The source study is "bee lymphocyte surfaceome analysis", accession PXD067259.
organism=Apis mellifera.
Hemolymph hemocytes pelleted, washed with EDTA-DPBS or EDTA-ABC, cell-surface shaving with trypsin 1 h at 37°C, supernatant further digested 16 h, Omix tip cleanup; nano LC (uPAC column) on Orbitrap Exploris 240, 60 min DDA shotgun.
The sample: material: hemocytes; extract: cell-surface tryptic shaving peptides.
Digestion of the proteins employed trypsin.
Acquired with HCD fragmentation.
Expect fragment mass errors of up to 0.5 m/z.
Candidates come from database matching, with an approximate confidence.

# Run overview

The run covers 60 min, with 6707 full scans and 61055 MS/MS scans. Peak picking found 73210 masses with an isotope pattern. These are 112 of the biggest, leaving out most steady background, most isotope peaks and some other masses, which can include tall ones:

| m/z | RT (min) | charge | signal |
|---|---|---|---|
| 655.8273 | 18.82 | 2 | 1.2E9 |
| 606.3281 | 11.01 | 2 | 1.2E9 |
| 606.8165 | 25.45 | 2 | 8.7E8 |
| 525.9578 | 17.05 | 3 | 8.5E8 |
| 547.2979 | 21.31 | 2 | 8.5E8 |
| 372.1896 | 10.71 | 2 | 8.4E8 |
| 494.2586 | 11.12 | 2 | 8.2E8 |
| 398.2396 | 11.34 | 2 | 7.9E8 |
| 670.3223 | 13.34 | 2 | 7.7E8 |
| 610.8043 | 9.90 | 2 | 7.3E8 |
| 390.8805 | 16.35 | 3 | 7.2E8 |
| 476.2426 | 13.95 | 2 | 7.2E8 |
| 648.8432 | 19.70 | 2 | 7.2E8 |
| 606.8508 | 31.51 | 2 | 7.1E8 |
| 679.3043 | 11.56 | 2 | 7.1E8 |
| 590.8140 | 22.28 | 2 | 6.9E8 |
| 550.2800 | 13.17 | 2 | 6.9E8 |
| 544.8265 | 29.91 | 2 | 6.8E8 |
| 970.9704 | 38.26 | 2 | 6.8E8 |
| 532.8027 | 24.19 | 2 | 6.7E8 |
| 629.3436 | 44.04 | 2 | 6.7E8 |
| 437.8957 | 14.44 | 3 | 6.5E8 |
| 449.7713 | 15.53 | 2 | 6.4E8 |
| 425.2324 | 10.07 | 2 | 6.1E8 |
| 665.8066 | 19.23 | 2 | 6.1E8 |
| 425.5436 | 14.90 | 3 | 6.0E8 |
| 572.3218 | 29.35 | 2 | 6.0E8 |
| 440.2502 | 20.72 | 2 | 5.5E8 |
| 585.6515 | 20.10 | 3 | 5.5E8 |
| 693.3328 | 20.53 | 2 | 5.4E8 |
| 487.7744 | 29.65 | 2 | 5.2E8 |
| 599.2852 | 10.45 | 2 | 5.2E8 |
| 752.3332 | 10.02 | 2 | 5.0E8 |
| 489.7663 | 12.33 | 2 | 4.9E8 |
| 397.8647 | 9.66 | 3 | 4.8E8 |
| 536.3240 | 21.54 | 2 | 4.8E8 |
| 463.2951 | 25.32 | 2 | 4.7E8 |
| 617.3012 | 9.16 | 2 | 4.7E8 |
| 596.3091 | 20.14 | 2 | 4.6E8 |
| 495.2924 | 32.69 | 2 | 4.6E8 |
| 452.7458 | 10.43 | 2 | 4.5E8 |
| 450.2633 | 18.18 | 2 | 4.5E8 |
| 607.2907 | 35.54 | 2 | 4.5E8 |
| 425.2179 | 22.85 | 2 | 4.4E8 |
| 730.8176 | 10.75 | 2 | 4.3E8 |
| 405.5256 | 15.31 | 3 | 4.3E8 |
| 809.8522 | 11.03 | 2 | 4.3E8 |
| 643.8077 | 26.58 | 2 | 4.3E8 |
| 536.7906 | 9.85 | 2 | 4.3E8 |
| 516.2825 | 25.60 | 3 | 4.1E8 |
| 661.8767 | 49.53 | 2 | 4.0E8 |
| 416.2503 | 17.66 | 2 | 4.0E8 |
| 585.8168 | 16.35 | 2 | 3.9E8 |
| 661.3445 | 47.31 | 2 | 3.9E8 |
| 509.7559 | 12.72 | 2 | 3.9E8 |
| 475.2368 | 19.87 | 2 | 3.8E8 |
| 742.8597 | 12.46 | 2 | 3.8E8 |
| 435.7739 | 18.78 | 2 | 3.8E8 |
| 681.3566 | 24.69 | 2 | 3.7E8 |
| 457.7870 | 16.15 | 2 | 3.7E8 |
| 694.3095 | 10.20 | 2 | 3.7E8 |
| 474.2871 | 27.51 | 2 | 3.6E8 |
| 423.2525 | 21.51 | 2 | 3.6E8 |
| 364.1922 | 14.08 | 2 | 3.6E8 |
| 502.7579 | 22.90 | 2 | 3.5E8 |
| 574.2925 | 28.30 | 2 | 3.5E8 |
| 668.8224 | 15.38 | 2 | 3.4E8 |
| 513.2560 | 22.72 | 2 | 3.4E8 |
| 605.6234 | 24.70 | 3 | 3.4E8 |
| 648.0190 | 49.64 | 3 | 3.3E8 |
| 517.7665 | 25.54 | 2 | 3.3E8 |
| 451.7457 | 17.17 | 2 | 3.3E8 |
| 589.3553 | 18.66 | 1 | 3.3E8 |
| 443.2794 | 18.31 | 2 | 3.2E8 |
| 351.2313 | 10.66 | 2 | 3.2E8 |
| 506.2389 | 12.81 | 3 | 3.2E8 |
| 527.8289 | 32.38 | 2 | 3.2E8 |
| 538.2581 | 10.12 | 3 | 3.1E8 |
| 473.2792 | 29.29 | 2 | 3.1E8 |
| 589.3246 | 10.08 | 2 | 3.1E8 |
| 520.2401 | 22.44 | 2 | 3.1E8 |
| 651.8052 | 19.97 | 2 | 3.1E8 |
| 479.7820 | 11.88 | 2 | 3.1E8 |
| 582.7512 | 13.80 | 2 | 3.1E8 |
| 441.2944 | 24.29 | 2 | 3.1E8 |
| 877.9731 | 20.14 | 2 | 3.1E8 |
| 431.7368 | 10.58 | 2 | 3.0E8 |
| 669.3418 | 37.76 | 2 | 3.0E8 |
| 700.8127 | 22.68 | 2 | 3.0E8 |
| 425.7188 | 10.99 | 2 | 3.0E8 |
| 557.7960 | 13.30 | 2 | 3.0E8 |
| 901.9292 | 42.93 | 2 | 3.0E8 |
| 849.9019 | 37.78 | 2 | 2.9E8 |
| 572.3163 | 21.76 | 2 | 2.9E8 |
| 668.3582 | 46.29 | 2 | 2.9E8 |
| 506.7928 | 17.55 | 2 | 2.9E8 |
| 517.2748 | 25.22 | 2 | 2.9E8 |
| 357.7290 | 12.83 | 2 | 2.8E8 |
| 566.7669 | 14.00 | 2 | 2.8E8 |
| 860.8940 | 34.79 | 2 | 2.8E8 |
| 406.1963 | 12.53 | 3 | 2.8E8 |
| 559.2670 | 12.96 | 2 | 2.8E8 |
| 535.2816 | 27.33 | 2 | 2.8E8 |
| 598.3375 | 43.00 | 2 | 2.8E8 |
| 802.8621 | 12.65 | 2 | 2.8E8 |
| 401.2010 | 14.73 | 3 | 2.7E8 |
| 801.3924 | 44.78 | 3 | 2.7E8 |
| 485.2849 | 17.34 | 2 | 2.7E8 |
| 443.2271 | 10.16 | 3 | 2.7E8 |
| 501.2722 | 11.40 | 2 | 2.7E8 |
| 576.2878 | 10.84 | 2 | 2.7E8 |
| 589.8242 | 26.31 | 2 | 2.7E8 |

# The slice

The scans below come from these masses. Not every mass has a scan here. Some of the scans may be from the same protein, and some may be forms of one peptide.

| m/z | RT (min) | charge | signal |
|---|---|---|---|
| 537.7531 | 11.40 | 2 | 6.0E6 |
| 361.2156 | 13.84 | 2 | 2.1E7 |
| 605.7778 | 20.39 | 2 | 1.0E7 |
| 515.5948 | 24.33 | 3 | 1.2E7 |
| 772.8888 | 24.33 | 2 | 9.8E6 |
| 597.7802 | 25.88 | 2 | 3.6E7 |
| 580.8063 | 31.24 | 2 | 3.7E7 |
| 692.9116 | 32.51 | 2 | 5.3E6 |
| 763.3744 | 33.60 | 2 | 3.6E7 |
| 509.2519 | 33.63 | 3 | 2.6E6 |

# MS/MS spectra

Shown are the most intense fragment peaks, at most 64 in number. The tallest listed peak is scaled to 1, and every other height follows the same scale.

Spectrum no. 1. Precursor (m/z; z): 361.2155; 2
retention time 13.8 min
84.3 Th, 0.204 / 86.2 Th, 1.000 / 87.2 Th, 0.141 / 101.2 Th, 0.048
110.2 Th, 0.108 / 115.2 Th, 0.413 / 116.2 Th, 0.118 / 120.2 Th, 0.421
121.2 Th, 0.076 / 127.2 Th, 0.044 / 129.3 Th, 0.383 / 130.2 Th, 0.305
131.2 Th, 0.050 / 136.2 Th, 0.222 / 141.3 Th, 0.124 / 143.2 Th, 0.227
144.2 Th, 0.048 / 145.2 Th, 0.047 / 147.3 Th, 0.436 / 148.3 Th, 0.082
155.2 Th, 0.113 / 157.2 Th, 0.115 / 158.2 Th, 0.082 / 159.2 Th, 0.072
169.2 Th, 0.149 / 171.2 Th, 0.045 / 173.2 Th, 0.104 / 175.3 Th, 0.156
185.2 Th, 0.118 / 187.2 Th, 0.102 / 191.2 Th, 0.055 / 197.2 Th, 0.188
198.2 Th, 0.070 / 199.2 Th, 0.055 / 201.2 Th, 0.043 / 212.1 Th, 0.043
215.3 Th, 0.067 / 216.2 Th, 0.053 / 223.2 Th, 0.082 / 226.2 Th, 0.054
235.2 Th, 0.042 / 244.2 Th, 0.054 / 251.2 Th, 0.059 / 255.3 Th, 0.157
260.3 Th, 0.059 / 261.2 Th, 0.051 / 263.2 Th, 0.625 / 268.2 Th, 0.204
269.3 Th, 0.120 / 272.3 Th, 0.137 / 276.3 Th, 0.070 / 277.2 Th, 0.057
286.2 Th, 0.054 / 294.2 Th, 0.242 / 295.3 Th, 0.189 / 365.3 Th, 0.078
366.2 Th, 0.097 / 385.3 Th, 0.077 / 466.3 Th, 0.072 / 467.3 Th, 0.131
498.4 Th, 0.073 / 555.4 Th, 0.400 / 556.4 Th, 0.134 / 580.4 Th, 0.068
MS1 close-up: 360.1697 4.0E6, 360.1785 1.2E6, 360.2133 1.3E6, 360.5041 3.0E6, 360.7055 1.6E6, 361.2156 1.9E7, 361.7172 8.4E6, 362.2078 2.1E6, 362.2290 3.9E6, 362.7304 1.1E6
Peak identities: immonium L/I (86.2), a2 (115.2), immonium F (120.2), y1-H2O (129.3), b2 (143.2), y1 (147.3), y2-H2O (276.3), y2 (294.2), y3 (365.3), y4 (466.3)
Possible peptides:
* AALTAFK (very likely, 95%)

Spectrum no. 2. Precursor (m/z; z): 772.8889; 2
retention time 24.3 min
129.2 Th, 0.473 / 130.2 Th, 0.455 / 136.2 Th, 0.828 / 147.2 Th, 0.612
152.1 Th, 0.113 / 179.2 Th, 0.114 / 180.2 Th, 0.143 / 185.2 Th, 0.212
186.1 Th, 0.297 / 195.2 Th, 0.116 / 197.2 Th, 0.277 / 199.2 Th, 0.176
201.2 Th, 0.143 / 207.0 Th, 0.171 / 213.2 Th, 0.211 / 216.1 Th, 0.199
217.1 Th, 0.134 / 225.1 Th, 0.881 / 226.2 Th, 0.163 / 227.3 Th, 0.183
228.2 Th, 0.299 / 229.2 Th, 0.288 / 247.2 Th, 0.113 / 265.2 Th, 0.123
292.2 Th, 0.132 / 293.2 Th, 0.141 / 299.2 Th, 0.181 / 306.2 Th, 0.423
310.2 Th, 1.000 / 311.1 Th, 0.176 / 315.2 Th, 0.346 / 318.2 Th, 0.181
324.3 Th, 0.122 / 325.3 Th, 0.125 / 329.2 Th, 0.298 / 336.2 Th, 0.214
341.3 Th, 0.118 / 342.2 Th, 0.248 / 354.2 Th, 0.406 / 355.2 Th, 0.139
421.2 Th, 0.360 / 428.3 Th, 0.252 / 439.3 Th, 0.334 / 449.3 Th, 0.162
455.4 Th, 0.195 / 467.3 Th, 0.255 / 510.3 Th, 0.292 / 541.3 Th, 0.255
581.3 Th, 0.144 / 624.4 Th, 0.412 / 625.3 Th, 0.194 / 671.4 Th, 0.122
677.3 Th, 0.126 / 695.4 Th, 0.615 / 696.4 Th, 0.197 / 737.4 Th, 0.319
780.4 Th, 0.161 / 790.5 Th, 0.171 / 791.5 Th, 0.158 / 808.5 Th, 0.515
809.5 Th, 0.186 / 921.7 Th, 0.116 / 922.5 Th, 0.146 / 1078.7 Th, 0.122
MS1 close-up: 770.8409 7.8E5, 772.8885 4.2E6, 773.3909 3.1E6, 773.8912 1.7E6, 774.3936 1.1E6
Peak identities: y1-H2O (129.2), immonium Y (136.2), y1 (147.2), a2 (197.2), b2 (225.1), y2-H2O (292.2), y2-NH3 (293.2), y2 (310.2), b3-H2O (336.2), b3 (354.2), b3 13C (355.2), y3-H2O (421.2), y3 (439.3), b4-H2O (449.3), b4 (467.3), y4 (510.3), b5 (581.3), y5 (624.4), y5 13C (625.3), b6-H2O (677.3), b6 (695.4), b6 13C (696.4), y6 (737.4), a7 (780.4), b7-H2O (790.5), b7 (808.5), b7 13C (809.5), b8 (921.7), y9 (1078.7)
Possible peptides:
* HSEINNIINAEYK (near certain, 99%)

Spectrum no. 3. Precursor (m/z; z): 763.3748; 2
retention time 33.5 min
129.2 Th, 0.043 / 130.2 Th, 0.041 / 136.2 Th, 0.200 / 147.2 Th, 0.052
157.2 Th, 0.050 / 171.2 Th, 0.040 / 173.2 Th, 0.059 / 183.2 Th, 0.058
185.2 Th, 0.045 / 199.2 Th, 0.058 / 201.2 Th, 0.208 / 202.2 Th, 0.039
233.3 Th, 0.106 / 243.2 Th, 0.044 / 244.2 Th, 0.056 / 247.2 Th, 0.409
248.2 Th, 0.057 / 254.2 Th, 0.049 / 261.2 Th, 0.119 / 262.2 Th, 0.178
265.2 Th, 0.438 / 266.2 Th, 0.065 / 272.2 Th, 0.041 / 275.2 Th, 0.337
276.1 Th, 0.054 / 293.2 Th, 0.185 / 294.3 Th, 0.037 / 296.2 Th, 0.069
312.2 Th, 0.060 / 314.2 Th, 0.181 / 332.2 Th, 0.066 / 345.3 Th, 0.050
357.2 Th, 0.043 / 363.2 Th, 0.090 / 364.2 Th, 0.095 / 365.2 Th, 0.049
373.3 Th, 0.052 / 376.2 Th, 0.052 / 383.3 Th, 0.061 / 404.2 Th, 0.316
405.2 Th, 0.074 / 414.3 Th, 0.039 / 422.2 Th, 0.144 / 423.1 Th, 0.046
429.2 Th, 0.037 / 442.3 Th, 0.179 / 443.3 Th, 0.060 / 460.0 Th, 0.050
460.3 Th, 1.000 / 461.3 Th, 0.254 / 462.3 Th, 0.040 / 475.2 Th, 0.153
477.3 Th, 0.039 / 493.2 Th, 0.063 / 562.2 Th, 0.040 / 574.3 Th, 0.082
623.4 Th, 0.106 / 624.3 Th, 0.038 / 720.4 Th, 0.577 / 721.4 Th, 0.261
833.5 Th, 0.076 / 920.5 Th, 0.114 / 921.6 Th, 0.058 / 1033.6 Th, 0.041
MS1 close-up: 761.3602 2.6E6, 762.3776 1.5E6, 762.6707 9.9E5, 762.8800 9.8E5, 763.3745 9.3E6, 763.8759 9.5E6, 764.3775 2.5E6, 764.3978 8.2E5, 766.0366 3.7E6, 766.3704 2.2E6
Peak identities: y1-H2O (129.2), immonium Y (136.2), y1 (147.2), y2-H2O (244.2), y2 (262.2), a2 (265.2), b2-H2O (275.2), b2 (293.2), y3-H2O (345.3), y3 (363.2), b3-H2O (404.2), b3 (422.2), b3 13C (423.1), y4-H2O (442.3), y4 (460.3), y4 13C (461.3), b4-H2O (475.2), b4 (493.2), y5 (623.4), y5 13C (624.3), y6 (720.4), y6 13C (721.4), y7 (833.5), y8 (920.5), y8 13C (921.6), y9 (1033.6)
Possible peptides:
* EYEAISIPYPTDK (near certain, 99%)

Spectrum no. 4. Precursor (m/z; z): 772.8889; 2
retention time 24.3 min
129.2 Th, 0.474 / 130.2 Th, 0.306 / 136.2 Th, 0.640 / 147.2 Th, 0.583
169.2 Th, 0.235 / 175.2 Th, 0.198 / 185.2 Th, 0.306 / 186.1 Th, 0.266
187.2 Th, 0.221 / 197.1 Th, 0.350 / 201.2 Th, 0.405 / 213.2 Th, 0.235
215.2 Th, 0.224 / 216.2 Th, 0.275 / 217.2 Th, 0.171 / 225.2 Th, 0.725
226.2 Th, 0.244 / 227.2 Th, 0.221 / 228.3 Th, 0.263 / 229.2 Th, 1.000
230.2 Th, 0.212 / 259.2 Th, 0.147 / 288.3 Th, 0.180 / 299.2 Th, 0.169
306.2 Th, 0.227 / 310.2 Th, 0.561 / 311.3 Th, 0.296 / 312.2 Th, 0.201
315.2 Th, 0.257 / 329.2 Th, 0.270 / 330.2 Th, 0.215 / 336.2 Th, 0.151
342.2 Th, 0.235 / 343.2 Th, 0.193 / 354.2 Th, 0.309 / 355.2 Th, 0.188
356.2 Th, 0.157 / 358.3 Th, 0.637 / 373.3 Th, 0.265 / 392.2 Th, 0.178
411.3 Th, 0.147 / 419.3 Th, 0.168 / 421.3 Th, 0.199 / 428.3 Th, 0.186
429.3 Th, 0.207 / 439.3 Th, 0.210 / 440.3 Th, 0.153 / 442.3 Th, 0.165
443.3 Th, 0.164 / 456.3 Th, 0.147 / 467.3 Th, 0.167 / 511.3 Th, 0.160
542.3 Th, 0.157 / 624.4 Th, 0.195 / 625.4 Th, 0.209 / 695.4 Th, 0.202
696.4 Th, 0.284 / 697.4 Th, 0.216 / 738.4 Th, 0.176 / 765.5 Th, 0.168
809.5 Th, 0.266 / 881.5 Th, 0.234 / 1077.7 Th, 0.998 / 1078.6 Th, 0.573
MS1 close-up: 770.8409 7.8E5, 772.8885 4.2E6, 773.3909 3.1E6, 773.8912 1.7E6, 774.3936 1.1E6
Same precursor as scan 2 and at about the same time. Shared peaks include scan 2's b3, b4, b6, y1, y2, y3, y5 and y9.
Peak identities: y1-H2O (129.2), immonium Y (136.2), y1 (147.2), a2 (197.1), b2 (225.2), y2 (310.2), b3-H2O (336.2), b3 (354.2), y3-H2O (421.3), y3 (439.3), b4 (467.3), y5 (624.4), b6 (695.4), y9 (1078.6)
Possible peptides:
* HSEINNIINAEYK (near certain, 99%)

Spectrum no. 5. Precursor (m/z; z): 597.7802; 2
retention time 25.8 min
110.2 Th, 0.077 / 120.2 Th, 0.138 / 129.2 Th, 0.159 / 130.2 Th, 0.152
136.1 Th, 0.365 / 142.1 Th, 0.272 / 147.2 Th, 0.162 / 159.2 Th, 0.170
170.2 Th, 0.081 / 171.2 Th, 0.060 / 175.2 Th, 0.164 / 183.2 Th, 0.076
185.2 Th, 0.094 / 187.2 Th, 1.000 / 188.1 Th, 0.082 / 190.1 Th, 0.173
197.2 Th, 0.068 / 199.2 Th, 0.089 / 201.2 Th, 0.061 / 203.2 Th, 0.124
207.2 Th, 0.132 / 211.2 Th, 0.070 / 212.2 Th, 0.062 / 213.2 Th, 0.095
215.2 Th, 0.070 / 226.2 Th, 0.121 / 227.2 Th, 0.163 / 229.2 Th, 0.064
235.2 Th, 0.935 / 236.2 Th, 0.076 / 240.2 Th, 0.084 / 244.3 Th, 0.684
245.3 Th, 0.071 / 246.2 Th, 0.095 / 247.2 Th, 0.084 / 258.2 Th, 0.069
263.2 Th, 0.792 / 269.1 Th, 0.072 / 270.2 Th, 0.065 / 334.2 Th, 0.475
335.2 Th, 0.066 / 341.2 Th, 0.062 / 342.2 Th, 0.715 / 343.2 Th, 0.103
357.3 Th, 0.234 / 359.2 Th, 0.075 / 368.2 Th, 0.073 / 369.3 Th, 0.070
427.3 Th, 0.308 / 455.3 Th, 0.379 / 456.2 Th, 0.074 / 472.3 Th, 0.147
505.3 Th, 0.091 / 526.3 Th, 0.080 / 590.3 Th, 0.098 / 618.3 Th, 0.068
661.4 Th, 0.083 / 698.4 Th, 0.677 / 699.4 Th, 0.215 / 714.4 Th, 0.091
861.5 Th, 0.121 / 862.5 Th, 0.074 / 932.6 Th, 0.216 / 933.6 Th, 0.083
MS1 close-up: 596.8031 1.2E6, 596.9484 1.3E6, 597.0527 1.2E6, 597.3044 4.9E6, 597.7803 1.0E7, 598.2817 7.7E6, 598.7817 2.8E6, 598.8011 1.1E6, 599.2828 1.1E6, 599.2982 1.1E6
Peak identities: y1-H2O (129.2), immonium Y (136.1), y1 (147.2), y2-H2O (226.2), y2-NH3 (227.2), a2 (235.2), y2 (244.3), b2-NH3 (246.2), b2 (263.2), b3 (334.2), y3 (357.3), y4 (472.3), y6 (698.4), y6 13C (699.4), y7 (861.5), y7 13C (862.5), y8 (932.6), y8 13C (933.6)
Possible peptides:
* MMAYPEDLPK (near certain, 99%)

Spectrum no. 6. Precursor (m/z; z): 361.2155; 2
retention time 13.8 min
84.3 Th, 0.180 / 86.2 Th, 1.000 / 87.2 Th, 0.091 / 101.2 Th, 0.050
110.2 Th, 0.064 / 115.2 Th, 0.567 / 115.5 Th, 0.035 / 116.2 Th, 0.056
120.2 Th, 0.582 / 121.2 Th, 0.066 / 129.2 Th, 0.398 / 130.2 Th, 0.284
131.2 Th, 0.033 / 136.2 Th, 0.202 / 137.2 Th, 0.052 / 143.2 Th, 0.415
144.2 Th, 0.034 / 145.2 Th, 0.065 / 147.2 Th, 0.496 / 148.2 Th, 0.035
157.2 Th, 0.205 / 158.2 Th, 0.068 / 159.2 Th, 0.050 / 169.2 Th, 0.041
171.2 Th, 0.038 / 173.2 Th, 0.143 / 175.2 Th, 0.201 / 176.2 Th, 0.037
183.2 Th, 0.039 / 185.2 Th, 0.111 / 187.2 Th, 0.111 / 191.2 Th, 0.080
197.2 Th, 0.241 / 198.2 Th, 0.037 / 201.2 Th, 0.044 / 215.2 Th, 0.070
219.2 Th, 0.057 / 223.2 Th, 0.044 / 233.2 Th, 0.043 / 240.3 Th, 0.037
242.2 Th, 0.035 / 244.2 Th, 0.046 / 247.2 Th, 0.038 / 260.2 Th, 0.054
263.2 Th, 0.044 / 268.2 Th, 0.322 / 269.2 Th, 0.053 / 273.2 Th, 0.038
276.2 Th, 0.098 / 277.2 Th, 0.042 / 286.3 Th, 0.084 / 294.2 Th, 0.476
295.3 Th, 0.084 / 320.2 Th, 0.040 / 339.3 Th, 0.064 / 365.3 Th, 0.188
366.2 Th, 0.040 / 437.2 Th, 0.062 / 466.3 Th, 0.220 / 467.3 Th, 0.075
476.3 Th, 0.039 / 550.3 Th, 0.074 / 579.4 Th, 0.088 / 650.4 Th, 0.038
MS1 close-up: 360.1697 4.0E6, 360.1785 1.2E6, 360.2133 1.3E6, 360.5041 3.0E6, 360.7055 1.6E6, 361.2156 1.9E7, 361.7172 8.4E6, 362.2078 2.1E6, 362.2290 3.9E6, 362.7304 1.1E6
Same precursor as scan 1 and at about the same time. Recurring here: that scan's b2, y1, y2, y3 and y4.
Peak identities: immonium L/I (86.2), a2 (115.2), immonium F (120.2), y1-H2O (129.2), b2 (143.2), y1 (147.2), y2-H2O (276.2), y2 (294.2), b4-H2O (339.3), y3 (365.3), y3 13C (366.2), y4 (466.3), y4 13C (467.3), y5 (579.4), y6 (650.4)
Possible peptides:
* AALTAFK (near certain, 99%)

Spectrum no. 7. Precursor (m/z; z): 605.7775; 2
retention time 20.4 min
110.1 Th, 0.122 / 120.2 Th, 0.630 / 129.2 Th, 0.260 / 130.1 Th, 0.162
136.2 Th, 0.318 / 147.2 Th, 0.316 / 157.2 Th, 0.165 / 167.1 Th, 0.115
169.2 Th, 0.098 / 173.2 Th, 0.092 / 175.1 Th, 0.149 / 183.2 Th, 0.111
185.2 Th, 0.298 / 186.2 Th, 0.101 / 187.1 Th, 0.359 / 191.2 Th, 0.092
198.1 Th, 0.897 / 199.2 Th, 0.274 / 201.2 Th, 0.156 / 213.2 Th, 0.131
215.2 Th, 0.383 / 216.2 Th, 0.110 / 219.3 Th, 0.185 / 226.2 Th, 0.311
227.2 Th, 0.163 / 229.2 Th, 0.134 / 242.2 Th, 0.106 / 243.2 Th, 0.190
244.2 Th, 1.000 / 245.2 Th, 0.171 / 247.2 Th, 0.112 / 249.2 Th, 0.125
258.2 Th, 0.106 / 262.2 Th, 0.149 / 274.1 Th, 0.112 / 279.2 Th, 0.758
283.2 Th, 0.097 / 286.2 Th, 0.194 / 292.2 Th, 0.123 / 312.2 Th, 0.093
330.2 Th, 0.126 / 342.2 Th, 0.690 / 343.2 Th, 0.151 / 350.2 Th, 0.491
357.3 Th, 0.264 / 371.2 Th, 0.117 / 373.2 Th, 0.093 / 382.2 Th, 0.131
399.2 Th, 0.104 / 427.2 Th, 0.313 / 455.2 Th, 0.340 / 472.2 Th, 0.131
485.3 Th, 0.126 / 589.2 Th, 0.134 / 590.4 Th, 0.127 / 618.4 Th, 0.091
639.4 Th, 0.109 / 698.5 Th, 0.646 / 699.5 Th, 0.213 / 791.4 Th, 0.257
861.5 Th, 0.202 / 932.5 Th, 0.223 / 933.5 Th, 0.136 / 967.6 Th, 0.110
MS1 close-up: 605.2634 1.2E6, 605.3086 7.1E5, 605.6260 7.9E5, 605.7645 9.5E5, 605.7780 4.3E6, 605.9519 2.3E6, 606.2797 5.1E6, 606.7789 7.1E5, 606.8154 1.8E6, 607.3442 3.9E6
Relative to scan 5, the neutral mass is about 15.99 Da heavier. Shared peaks include that scan's y1, y2, y3, y4, y6, y7 and y8. Shifted by that mass: scan 5's b2 to 279.2, b3 to 350.2.
Peak identities: y1-H2O (129.2), immonium Y (136.2), y1 (147.2), y2-H2O (226.2), y2 (244.2), b2 (279.2), b3 (350.2), y3 (357.3), y4 (472.2), a4 (485.3), y6 (698.5), y6 13C (699.5), y7 (861.5), y8 (932.5), y8 13C (933.5), b8 (967.6)
Possible peptides:
* MM(ox)AYPEDLPK (very likely, 85%)
* M(ox)MAYPEDLPK (long shot, 10%)

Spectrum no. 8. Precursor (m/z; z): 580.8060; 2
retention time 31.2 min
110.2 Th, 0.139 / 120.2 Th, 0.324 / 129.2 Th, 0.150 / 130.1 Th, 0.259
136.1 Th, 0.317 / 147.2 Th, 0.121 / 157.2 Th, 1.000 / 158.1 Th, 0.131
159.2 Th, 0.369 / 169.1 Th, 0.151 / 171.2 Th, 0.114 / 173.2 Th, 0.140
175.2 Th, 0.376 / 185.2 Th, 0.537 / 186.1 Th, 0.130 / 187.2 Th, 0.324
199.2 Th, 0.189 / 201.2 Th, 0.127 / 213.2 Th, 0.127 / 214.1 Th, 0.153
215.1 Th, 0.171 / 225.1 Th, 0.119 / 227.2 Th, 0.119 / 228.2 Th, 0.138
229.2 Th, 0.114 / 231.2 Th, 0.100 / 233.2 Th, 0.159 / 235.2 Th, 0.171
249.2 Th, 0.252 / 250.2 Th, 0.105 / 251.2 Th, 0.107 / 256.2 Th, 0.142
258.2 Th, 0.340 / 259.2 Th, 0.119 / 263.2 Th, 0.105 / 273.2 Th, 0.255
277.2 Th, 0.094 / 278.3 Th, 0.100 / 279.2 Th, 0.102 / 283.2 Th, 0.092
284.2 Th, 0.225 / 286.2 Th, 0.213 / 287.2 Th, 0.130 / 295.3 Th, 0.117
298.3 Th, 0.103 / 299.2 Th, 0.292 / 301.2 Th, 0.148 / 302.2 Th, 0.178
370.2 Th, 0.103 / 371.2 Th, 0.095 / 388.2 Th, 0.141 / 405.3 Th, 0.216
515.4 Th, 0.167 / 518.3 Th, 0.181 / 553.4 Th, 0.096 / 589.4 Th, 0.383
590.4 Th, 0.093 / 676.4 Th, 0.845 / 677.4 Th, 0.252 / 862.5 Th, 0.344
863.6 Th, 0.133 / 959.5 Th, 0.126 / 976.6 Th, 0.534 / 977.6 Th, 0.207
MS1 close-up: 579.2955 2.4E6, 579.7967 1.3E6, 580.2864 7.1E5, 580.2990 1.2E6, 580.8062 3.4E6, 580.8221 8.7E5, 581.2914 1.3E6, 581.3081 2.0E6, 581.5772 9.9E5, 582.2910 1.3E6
Peak identities: a2 (157.2), immonium W (159.2), y1 (175.2), b2 (185.2), y2-H2O or y5-H2O^2 (286.2), y5^2 (295.3), b3 (299.2), y3-NH3 (388.2), y3 (405.3), y4 (518.3), y5 (589.4), y5 13C (590.4), y6 (676.4), y6 13C (677.4), y7 (862.5), y7 13C (863.6), y8-NH3 (959.5), y8 (976.6), y8 13C (977.6)
Possible peptides:
* AINWSAITER (near certain, 99%)

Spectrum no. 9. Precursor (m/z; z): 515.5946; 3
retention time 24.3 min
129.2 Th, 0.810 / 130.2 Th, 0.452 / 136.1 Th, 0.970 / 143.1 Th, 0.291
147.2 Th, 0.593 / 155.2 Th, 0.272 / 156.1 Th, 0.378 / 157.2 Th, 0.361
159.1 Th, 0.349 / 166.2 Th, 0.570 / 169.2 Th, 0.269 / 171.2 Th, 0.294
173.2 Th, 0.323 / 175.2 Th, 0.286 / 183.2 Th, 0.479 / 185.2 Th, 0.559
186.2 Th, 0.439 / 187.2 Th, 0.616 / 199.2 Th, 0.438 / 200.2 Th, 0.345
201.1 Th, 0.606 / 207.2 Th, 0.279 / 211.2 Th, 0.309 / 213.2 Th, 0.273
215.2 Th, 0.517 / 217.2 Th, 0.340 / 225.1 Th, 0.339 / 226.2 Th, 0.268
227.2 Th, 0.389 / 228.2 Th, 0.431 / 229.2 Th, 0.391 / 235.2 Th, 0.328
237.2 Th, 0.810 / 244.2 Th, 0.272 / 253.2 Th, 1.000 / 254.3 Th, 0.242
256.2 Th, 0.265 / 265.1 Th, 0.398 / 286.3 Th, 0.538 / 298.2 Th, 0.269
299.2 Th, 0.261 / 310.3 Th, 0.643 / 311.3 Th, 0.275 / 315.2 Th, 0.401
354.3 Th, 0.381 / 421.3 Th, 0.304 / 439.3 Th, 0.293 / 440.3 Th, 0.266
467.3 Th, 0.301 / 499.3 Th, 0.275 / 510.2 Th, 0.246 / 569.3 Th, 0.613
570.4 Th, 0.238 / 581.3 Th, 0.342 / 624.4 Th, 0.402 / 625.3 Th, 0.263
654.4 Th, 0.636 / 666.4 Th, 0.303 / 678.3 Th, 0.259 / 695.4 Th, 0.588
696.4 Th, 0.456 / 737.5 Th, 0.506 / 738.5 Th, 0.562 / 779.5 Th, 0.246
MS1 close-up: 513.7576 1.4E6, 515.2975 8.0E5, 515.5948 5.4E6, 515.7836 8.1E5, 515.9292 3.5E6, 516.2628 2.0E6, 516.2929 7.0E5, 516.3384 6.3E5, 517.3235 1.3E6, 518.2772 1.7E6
Same neutral mass as scan 2, at another charge and at about the same time. Recurring here: scan 2's b5, b6, y1, y2, y3, y4, y5 and y6.
Peak identities: y1-H2O (129.2), immonium Y (136.1), y1 (147.2), b2-H2O (207.2), b2 (225.1), y2 (310.3), b3 (354.3), y3 (439.3), b4 (467.3), y4 (510.2), b5 (581.3), y5 (624.4), b6 (695.4), y6 (737.5)
Possible peptides:
* HSEINNIINAEYK (near certain, 99%)

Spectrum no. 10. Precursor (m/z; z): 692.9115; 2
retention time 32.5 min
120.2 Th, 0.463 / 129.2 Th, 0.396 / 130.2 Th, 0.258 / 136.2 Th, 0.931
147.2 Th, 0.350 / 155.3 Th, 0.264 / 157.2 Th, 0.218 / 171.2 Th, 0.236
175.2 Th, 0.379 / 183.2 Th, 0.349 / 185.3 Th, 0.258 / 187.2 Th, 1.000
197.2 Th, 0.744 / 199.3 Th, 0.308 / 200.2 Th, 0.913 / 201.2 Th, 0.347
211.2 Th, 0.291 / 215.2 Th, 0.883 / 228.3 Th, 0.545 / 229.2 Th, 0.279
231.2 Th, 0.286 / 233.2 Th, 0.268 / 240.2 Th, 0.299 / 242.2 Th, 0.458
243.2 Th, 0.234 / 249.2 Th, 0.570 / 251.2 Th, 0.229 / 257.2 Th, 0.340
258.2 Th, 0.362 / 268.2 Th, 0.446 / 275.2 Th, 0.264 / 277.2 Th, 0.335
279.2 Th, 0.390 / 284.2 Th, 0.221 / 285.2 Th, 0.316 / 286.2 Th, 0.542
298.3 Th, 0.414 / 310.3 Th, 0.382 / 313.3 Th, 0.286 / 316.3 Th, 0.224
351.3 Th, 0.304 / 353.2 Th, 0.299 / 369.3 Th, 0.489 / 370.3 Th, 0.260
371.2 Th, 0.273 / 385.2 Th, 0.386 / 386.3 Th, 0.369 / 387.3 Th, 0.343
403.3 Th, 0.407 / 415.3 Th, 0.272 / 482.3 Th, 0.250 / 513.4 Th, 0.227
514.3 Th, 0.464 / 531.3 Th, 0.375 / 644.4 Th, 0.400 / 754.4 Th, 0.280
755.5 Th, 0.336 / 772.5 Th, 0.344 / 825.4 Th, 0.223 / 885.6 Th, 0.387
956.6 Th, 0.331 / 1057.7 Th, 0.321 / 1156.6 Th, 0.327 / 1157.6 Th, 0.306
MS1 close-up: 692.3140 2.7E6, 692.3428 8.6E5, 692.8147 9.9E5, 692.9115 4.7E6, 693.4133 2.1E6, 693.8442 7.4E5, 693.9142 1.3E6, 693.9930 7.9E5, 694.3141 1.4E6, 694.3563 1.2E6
Peak identities: y1 (147.2), a2 (187.2), b2-H2O (197.2), b2 (215.2), y2-H2O (257.2), y2 (275.2), b3-H2O (310.3), y3 (403.3), b5-H2O (482.3), y4-H2O (513.4), y4 (531.3), y5 (644.4), y6-H2O (754.4), y6 (772.5), y7 (885.6), y8 (956.6), y9 (1057.7)
Possible peptides:
* LTLTALQIQQQK (near certain, 99%)

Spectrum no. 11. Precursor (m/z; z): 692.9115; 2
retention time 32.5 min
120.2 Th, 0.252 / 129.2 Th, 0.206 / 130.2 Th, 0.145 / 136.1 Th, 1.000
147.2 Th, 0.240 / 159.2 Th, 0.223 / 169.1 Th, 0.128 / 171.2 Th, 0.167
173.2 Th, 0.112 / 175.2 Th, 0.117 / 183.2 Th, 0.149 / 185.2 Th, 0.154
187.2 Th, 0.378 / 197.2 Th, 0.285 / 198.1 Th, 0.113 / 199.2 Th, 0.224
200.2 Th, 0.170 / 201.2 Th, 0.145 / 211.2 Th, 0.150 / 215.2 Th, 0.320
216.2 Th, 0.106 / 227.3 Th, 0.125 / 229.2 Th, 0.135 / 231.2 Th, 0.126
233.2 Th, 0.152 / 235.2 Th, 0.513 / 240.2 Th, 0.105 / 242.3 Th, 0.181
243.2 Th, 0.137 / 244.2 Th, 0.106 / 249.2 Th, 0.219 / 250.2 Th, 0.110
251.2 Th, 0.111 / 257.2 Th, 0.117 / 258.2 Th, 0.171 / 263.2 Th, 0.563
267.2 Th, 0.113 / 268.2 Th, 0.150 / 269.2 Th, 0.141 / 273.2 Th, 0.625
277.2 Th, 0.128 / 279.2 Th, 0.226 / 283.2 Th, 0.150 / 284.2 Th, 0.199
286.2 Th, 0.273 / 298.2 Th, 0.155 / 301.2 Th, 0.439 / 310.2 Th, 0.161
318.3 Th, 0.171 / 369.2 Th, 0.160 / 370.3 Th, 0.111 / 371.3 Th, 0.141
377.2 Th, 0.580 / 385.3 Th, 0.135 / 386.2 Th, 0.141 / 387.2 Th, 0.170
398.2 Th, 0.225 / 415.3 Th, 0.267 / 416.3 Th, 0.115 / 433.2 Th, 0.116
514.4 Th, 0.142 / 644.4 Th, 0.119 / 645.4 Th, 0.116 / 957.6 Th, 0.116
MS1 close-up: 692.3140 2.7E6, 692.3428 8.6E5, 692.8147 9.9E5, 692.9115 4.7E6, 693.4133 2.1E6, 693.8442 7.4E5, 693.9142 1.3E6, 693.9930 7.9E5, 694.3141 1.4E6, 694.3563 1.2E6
Same precursor as scan 10 and at about the same time. Shared peaks include that scan's b2, y1 and y5.
Peak identities: y1 (147.2), a2 (187.2), b2-H2O (197.2), b2 (215.2), y2-NH3 (258.2), b3-H2O (310.2), y3-H2O (385.3), y3-NH3 (386.2), y5 (644.4)
Possible peptides:
* LTLTALQIQQQK (likely, 75%)

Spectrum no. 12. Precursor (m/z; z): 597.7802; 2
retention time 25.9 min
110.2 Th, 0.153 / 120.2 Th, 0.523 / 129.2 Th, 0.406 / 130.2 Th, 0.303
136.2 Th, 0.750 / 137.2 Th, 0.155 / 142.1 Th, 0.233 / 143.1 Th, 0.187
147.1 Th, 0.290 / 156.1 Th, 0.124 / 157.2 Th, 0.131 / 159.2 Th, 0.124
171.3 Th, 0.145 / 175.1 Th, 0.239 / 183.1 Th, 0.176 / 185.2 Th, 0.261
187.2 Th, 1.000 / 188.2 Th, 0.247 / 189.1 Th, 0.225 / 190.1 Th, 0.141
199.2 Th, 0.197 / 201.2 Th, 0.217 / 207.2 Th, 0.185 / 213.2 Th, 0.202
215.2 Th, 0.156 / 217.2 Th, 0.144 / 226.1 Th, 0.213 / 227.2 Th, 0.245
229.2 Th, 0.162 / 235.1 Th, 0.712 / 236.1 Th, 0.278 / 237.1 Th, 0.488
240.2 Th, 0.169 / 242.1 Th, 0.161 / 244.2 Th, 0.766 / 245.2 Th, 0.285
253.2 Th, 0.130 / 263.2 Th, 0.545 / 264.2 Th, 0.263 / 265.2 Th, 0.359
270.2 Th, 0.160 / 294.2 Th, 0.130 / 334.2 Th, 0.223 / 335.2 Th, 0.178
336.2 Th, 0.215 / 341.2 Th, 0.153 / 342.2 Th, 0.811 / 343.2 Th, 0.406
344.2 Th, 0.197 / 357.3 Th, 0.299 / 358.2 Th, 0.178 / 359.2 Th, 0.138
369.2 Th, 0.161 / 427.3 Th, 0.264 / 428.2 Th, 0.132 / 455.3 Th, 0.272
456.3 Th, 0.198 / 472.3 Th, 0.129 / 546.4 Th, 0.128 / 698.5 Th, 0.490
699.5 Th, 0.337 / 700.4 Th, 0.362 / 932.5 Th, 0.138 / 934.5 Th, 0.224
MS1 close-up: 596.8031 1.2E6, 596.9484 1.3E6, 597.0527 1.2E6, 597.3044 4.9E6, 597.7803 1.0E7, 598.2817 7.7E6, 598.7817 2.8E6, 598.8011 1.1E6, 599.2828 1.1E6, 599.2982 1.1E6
The same precursor as scan 5 and at about the same time. The peaks in common include scan 5's b2, b3, y1, y2, y3, y4, y6 and y8.
Peak identities: y1-H2O (129.2), immonium Y (136.2), y1 (147.1), y2-H2O (226.1), y2-NH3 (227.2), a2 (235.1), y2 (244.2), b2 (263.2), b3 (334.2), y3 (357.3), y4-NH3 (455.3), y4 (472.3), y6 (698.5), y8 (932.5)
Possible peptides:
* MMAYPEDLPK (near certain, 99%)

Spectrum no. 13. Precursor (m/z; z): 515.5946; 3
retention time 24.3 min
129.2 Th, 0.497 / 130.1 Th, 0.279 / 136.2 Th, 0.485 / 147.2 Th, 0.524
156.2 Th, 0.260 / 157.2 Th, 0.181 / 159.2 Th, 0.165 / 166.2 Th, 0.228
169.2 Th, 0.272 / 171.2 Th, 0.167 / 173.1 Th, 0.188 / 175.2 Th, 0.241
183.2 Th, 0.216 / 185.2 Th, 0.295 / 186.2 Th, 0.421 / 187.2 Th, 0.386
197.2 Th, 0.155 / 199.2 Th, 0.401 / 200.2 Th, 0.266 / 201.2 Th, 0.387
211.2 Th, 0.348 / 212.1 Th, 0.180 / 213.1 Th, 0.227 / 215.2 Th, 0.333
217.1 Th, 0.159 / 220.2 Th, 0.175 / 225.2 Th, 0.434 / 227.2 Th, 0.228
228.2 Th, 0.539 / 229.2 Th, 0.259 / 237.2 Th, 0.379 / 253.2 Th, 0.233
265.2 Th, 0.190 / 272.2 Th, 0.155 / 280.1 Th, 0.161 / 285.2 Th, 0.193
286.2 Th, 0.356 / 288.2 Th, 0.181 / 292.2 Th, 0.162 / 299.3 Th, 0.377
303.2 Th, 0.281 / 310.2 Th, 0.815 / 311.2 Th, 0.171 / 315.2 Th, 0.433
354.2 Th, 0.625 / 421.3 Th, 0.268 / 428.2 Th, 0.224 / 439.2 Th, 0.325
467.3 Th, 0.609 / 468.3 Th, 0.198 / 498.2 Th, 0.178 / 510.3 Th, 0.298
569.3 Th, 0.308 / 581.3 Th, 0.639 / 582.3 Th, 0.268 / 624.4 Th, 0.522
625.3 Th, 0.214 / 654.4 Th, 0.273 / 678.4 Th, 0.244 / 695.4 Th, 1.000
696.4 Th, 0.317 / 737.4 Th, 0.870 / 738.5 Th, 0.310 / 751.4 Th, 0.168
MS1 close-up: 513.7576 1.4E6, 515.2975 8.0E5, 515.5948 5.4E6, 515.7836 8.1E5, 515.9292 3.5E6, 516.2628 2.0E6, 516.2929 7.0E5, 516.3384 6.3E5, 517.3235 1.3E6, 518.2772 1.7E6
The same precursor as scan 9 and at about the same time. Shared peaks include that scan's b5, b6, y1, y2, y3, y4, y5 and y6.
Peak identities: y1-H2O (129.2), immonium Y (136.2), y1 (147.2), a2 (197.2), y3^2 (220.2), b2 (225.2), y2-H2O (292.2), y2 (310.2), b3 (354.2), y3-H2O (421.3), y3 (439.2), b4 (467.3), b4 13C (468.3), y4 (510.3), b5 (581.3), b5 13C (582.3), y5 (624.4), y5 13C (625.3), b6 (695.4), b6 13C (696.4), y6 (737.4), y6 13C (738.5)
Possible peptides:
* HSEINNIINAEYK (near certain, 99%)

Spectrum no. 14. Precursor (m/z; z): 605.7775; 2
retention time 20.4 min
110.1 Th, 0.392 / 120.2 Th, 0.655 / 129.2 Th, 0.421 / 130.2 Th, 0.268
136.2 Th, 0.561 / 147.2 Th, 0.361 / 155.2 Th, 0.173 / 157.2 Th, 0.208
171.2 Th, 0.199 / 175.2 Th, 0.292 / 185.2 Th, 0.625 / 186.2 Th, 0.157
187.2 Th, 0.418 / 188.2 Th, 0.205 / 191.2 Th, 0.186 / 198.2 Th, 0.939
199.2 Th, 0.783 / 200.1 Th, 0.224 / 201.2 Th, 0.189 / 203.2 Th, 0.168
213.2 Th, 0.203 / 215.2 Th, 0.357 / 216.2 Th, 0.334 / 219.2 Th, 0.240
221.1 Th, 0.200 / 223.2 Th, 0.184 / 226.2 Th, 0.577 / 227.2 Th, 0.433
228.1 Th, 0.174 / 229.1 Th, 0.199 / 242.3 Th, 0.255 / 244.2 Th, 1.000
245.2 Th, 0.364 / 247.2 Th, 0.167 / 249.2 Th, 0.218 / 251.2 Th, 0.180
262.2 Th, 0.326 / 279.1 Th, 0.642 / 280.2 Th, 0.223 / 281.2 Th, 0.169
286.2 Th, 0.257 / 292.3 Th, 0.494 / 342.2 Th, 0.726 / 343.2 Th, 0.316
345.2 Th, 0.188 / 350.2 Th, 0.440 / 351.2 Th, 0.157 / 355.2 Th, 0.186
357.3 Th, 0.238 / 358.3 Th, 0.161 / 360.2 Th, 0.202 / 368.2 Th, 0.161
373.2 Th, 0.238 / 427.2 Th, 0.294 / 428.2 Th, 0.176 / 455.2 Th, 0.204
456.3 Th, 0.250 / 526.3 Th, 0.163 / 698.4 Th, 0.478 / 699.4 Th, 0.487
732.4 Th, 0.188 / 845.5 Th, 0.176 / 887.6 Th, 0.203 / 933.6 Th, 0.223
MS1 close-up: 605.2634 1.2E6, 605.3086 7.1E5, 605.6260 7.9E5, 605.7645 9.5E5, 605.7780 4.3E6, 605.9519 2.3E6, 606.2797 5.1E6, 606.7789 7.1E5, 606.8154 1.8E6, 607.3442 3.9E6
The same precursor as scan 7 and at about the same time. Shared peaks include scan 7's b2, b3, y1, y2, y3 and y6.
Peak identities: y1-H2O (129.2), immonium Y (136.2), y1 (147.2), y2-H2O (226.2), y2 (244.2), a2 (251.2), b2 (279.1), b3 (350.2), y3 (357.3), y6 (698.4)
Possible peptides:
* MM(ox)AYPEDLPK (very likely, 85%)
* M(ox)MAYPEDLPK (long shot, 15%)

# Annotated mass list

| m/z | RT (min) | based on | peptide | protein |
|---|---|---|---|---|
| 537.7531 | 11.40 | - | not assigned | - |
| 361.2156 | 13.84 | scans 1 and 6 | AALTAFK | ATP synthase subunit d, mitochondrial (A0A7M7GTN2) |
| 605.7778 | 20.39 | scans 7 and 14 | MM(ox)AYPEDLPK (site uncertain) | ATP synthase subunit d, mitochondrial (A0A7M7GTN2) |
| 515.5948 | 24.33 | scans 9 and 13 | HSEINNIINAEYK | MICOS complex subunit MIC25 isoform X1 (A0A7M7SRM2) |
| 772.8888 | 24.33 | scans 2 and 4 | HSEINNIINAEYK | MICOS complex subunit MIC25 isoform X1 (A0A7M7SRM2) |
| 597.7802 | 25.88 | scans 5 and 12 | MMAYPEDLPK | ATP synthase subunit d, mitochondrial (A0A7M7GTN2) |
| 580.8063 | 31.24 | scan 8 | AINWSAITER | ATP synthase subunit d, mitochondrial (A0A7M7GTN2) |
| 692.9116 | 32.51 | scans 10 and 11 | LTLTALQIQQQK | MICOS complex subunit MIC25 isoform X1 (A0A7M7SRM2) |
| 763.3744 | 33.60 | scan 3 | EYEAISIPYPTDK | ATP synthase subunit d, mitochondrial (A0A7M7GTN2) |
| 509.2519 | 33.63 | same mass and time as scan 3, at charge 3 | EYEAISIPYPTDK | ATP synthase subunit d, mitochondrial (A0A7M7GTN2) |

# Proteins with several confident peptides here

- Scans 1, 3, 5, 6, 7, 8, 12 and 14: 4 peptides of ATP synthase subunit d, mitochondrial (LOC410557, A0A7M7GTN2). These scans cover residues 8-17, 24-30, 40-49 and 71-83 of its 174 residues.
- Scans 2, 4, 9, 10 and 13: 2 peptides of MICOS complex subunit MIC25 isoform X1 (551742, A0A7M7SRM2). These scans cover residues 79-90 and 112-124 of its 190 residues. Scan 11 may belong here too.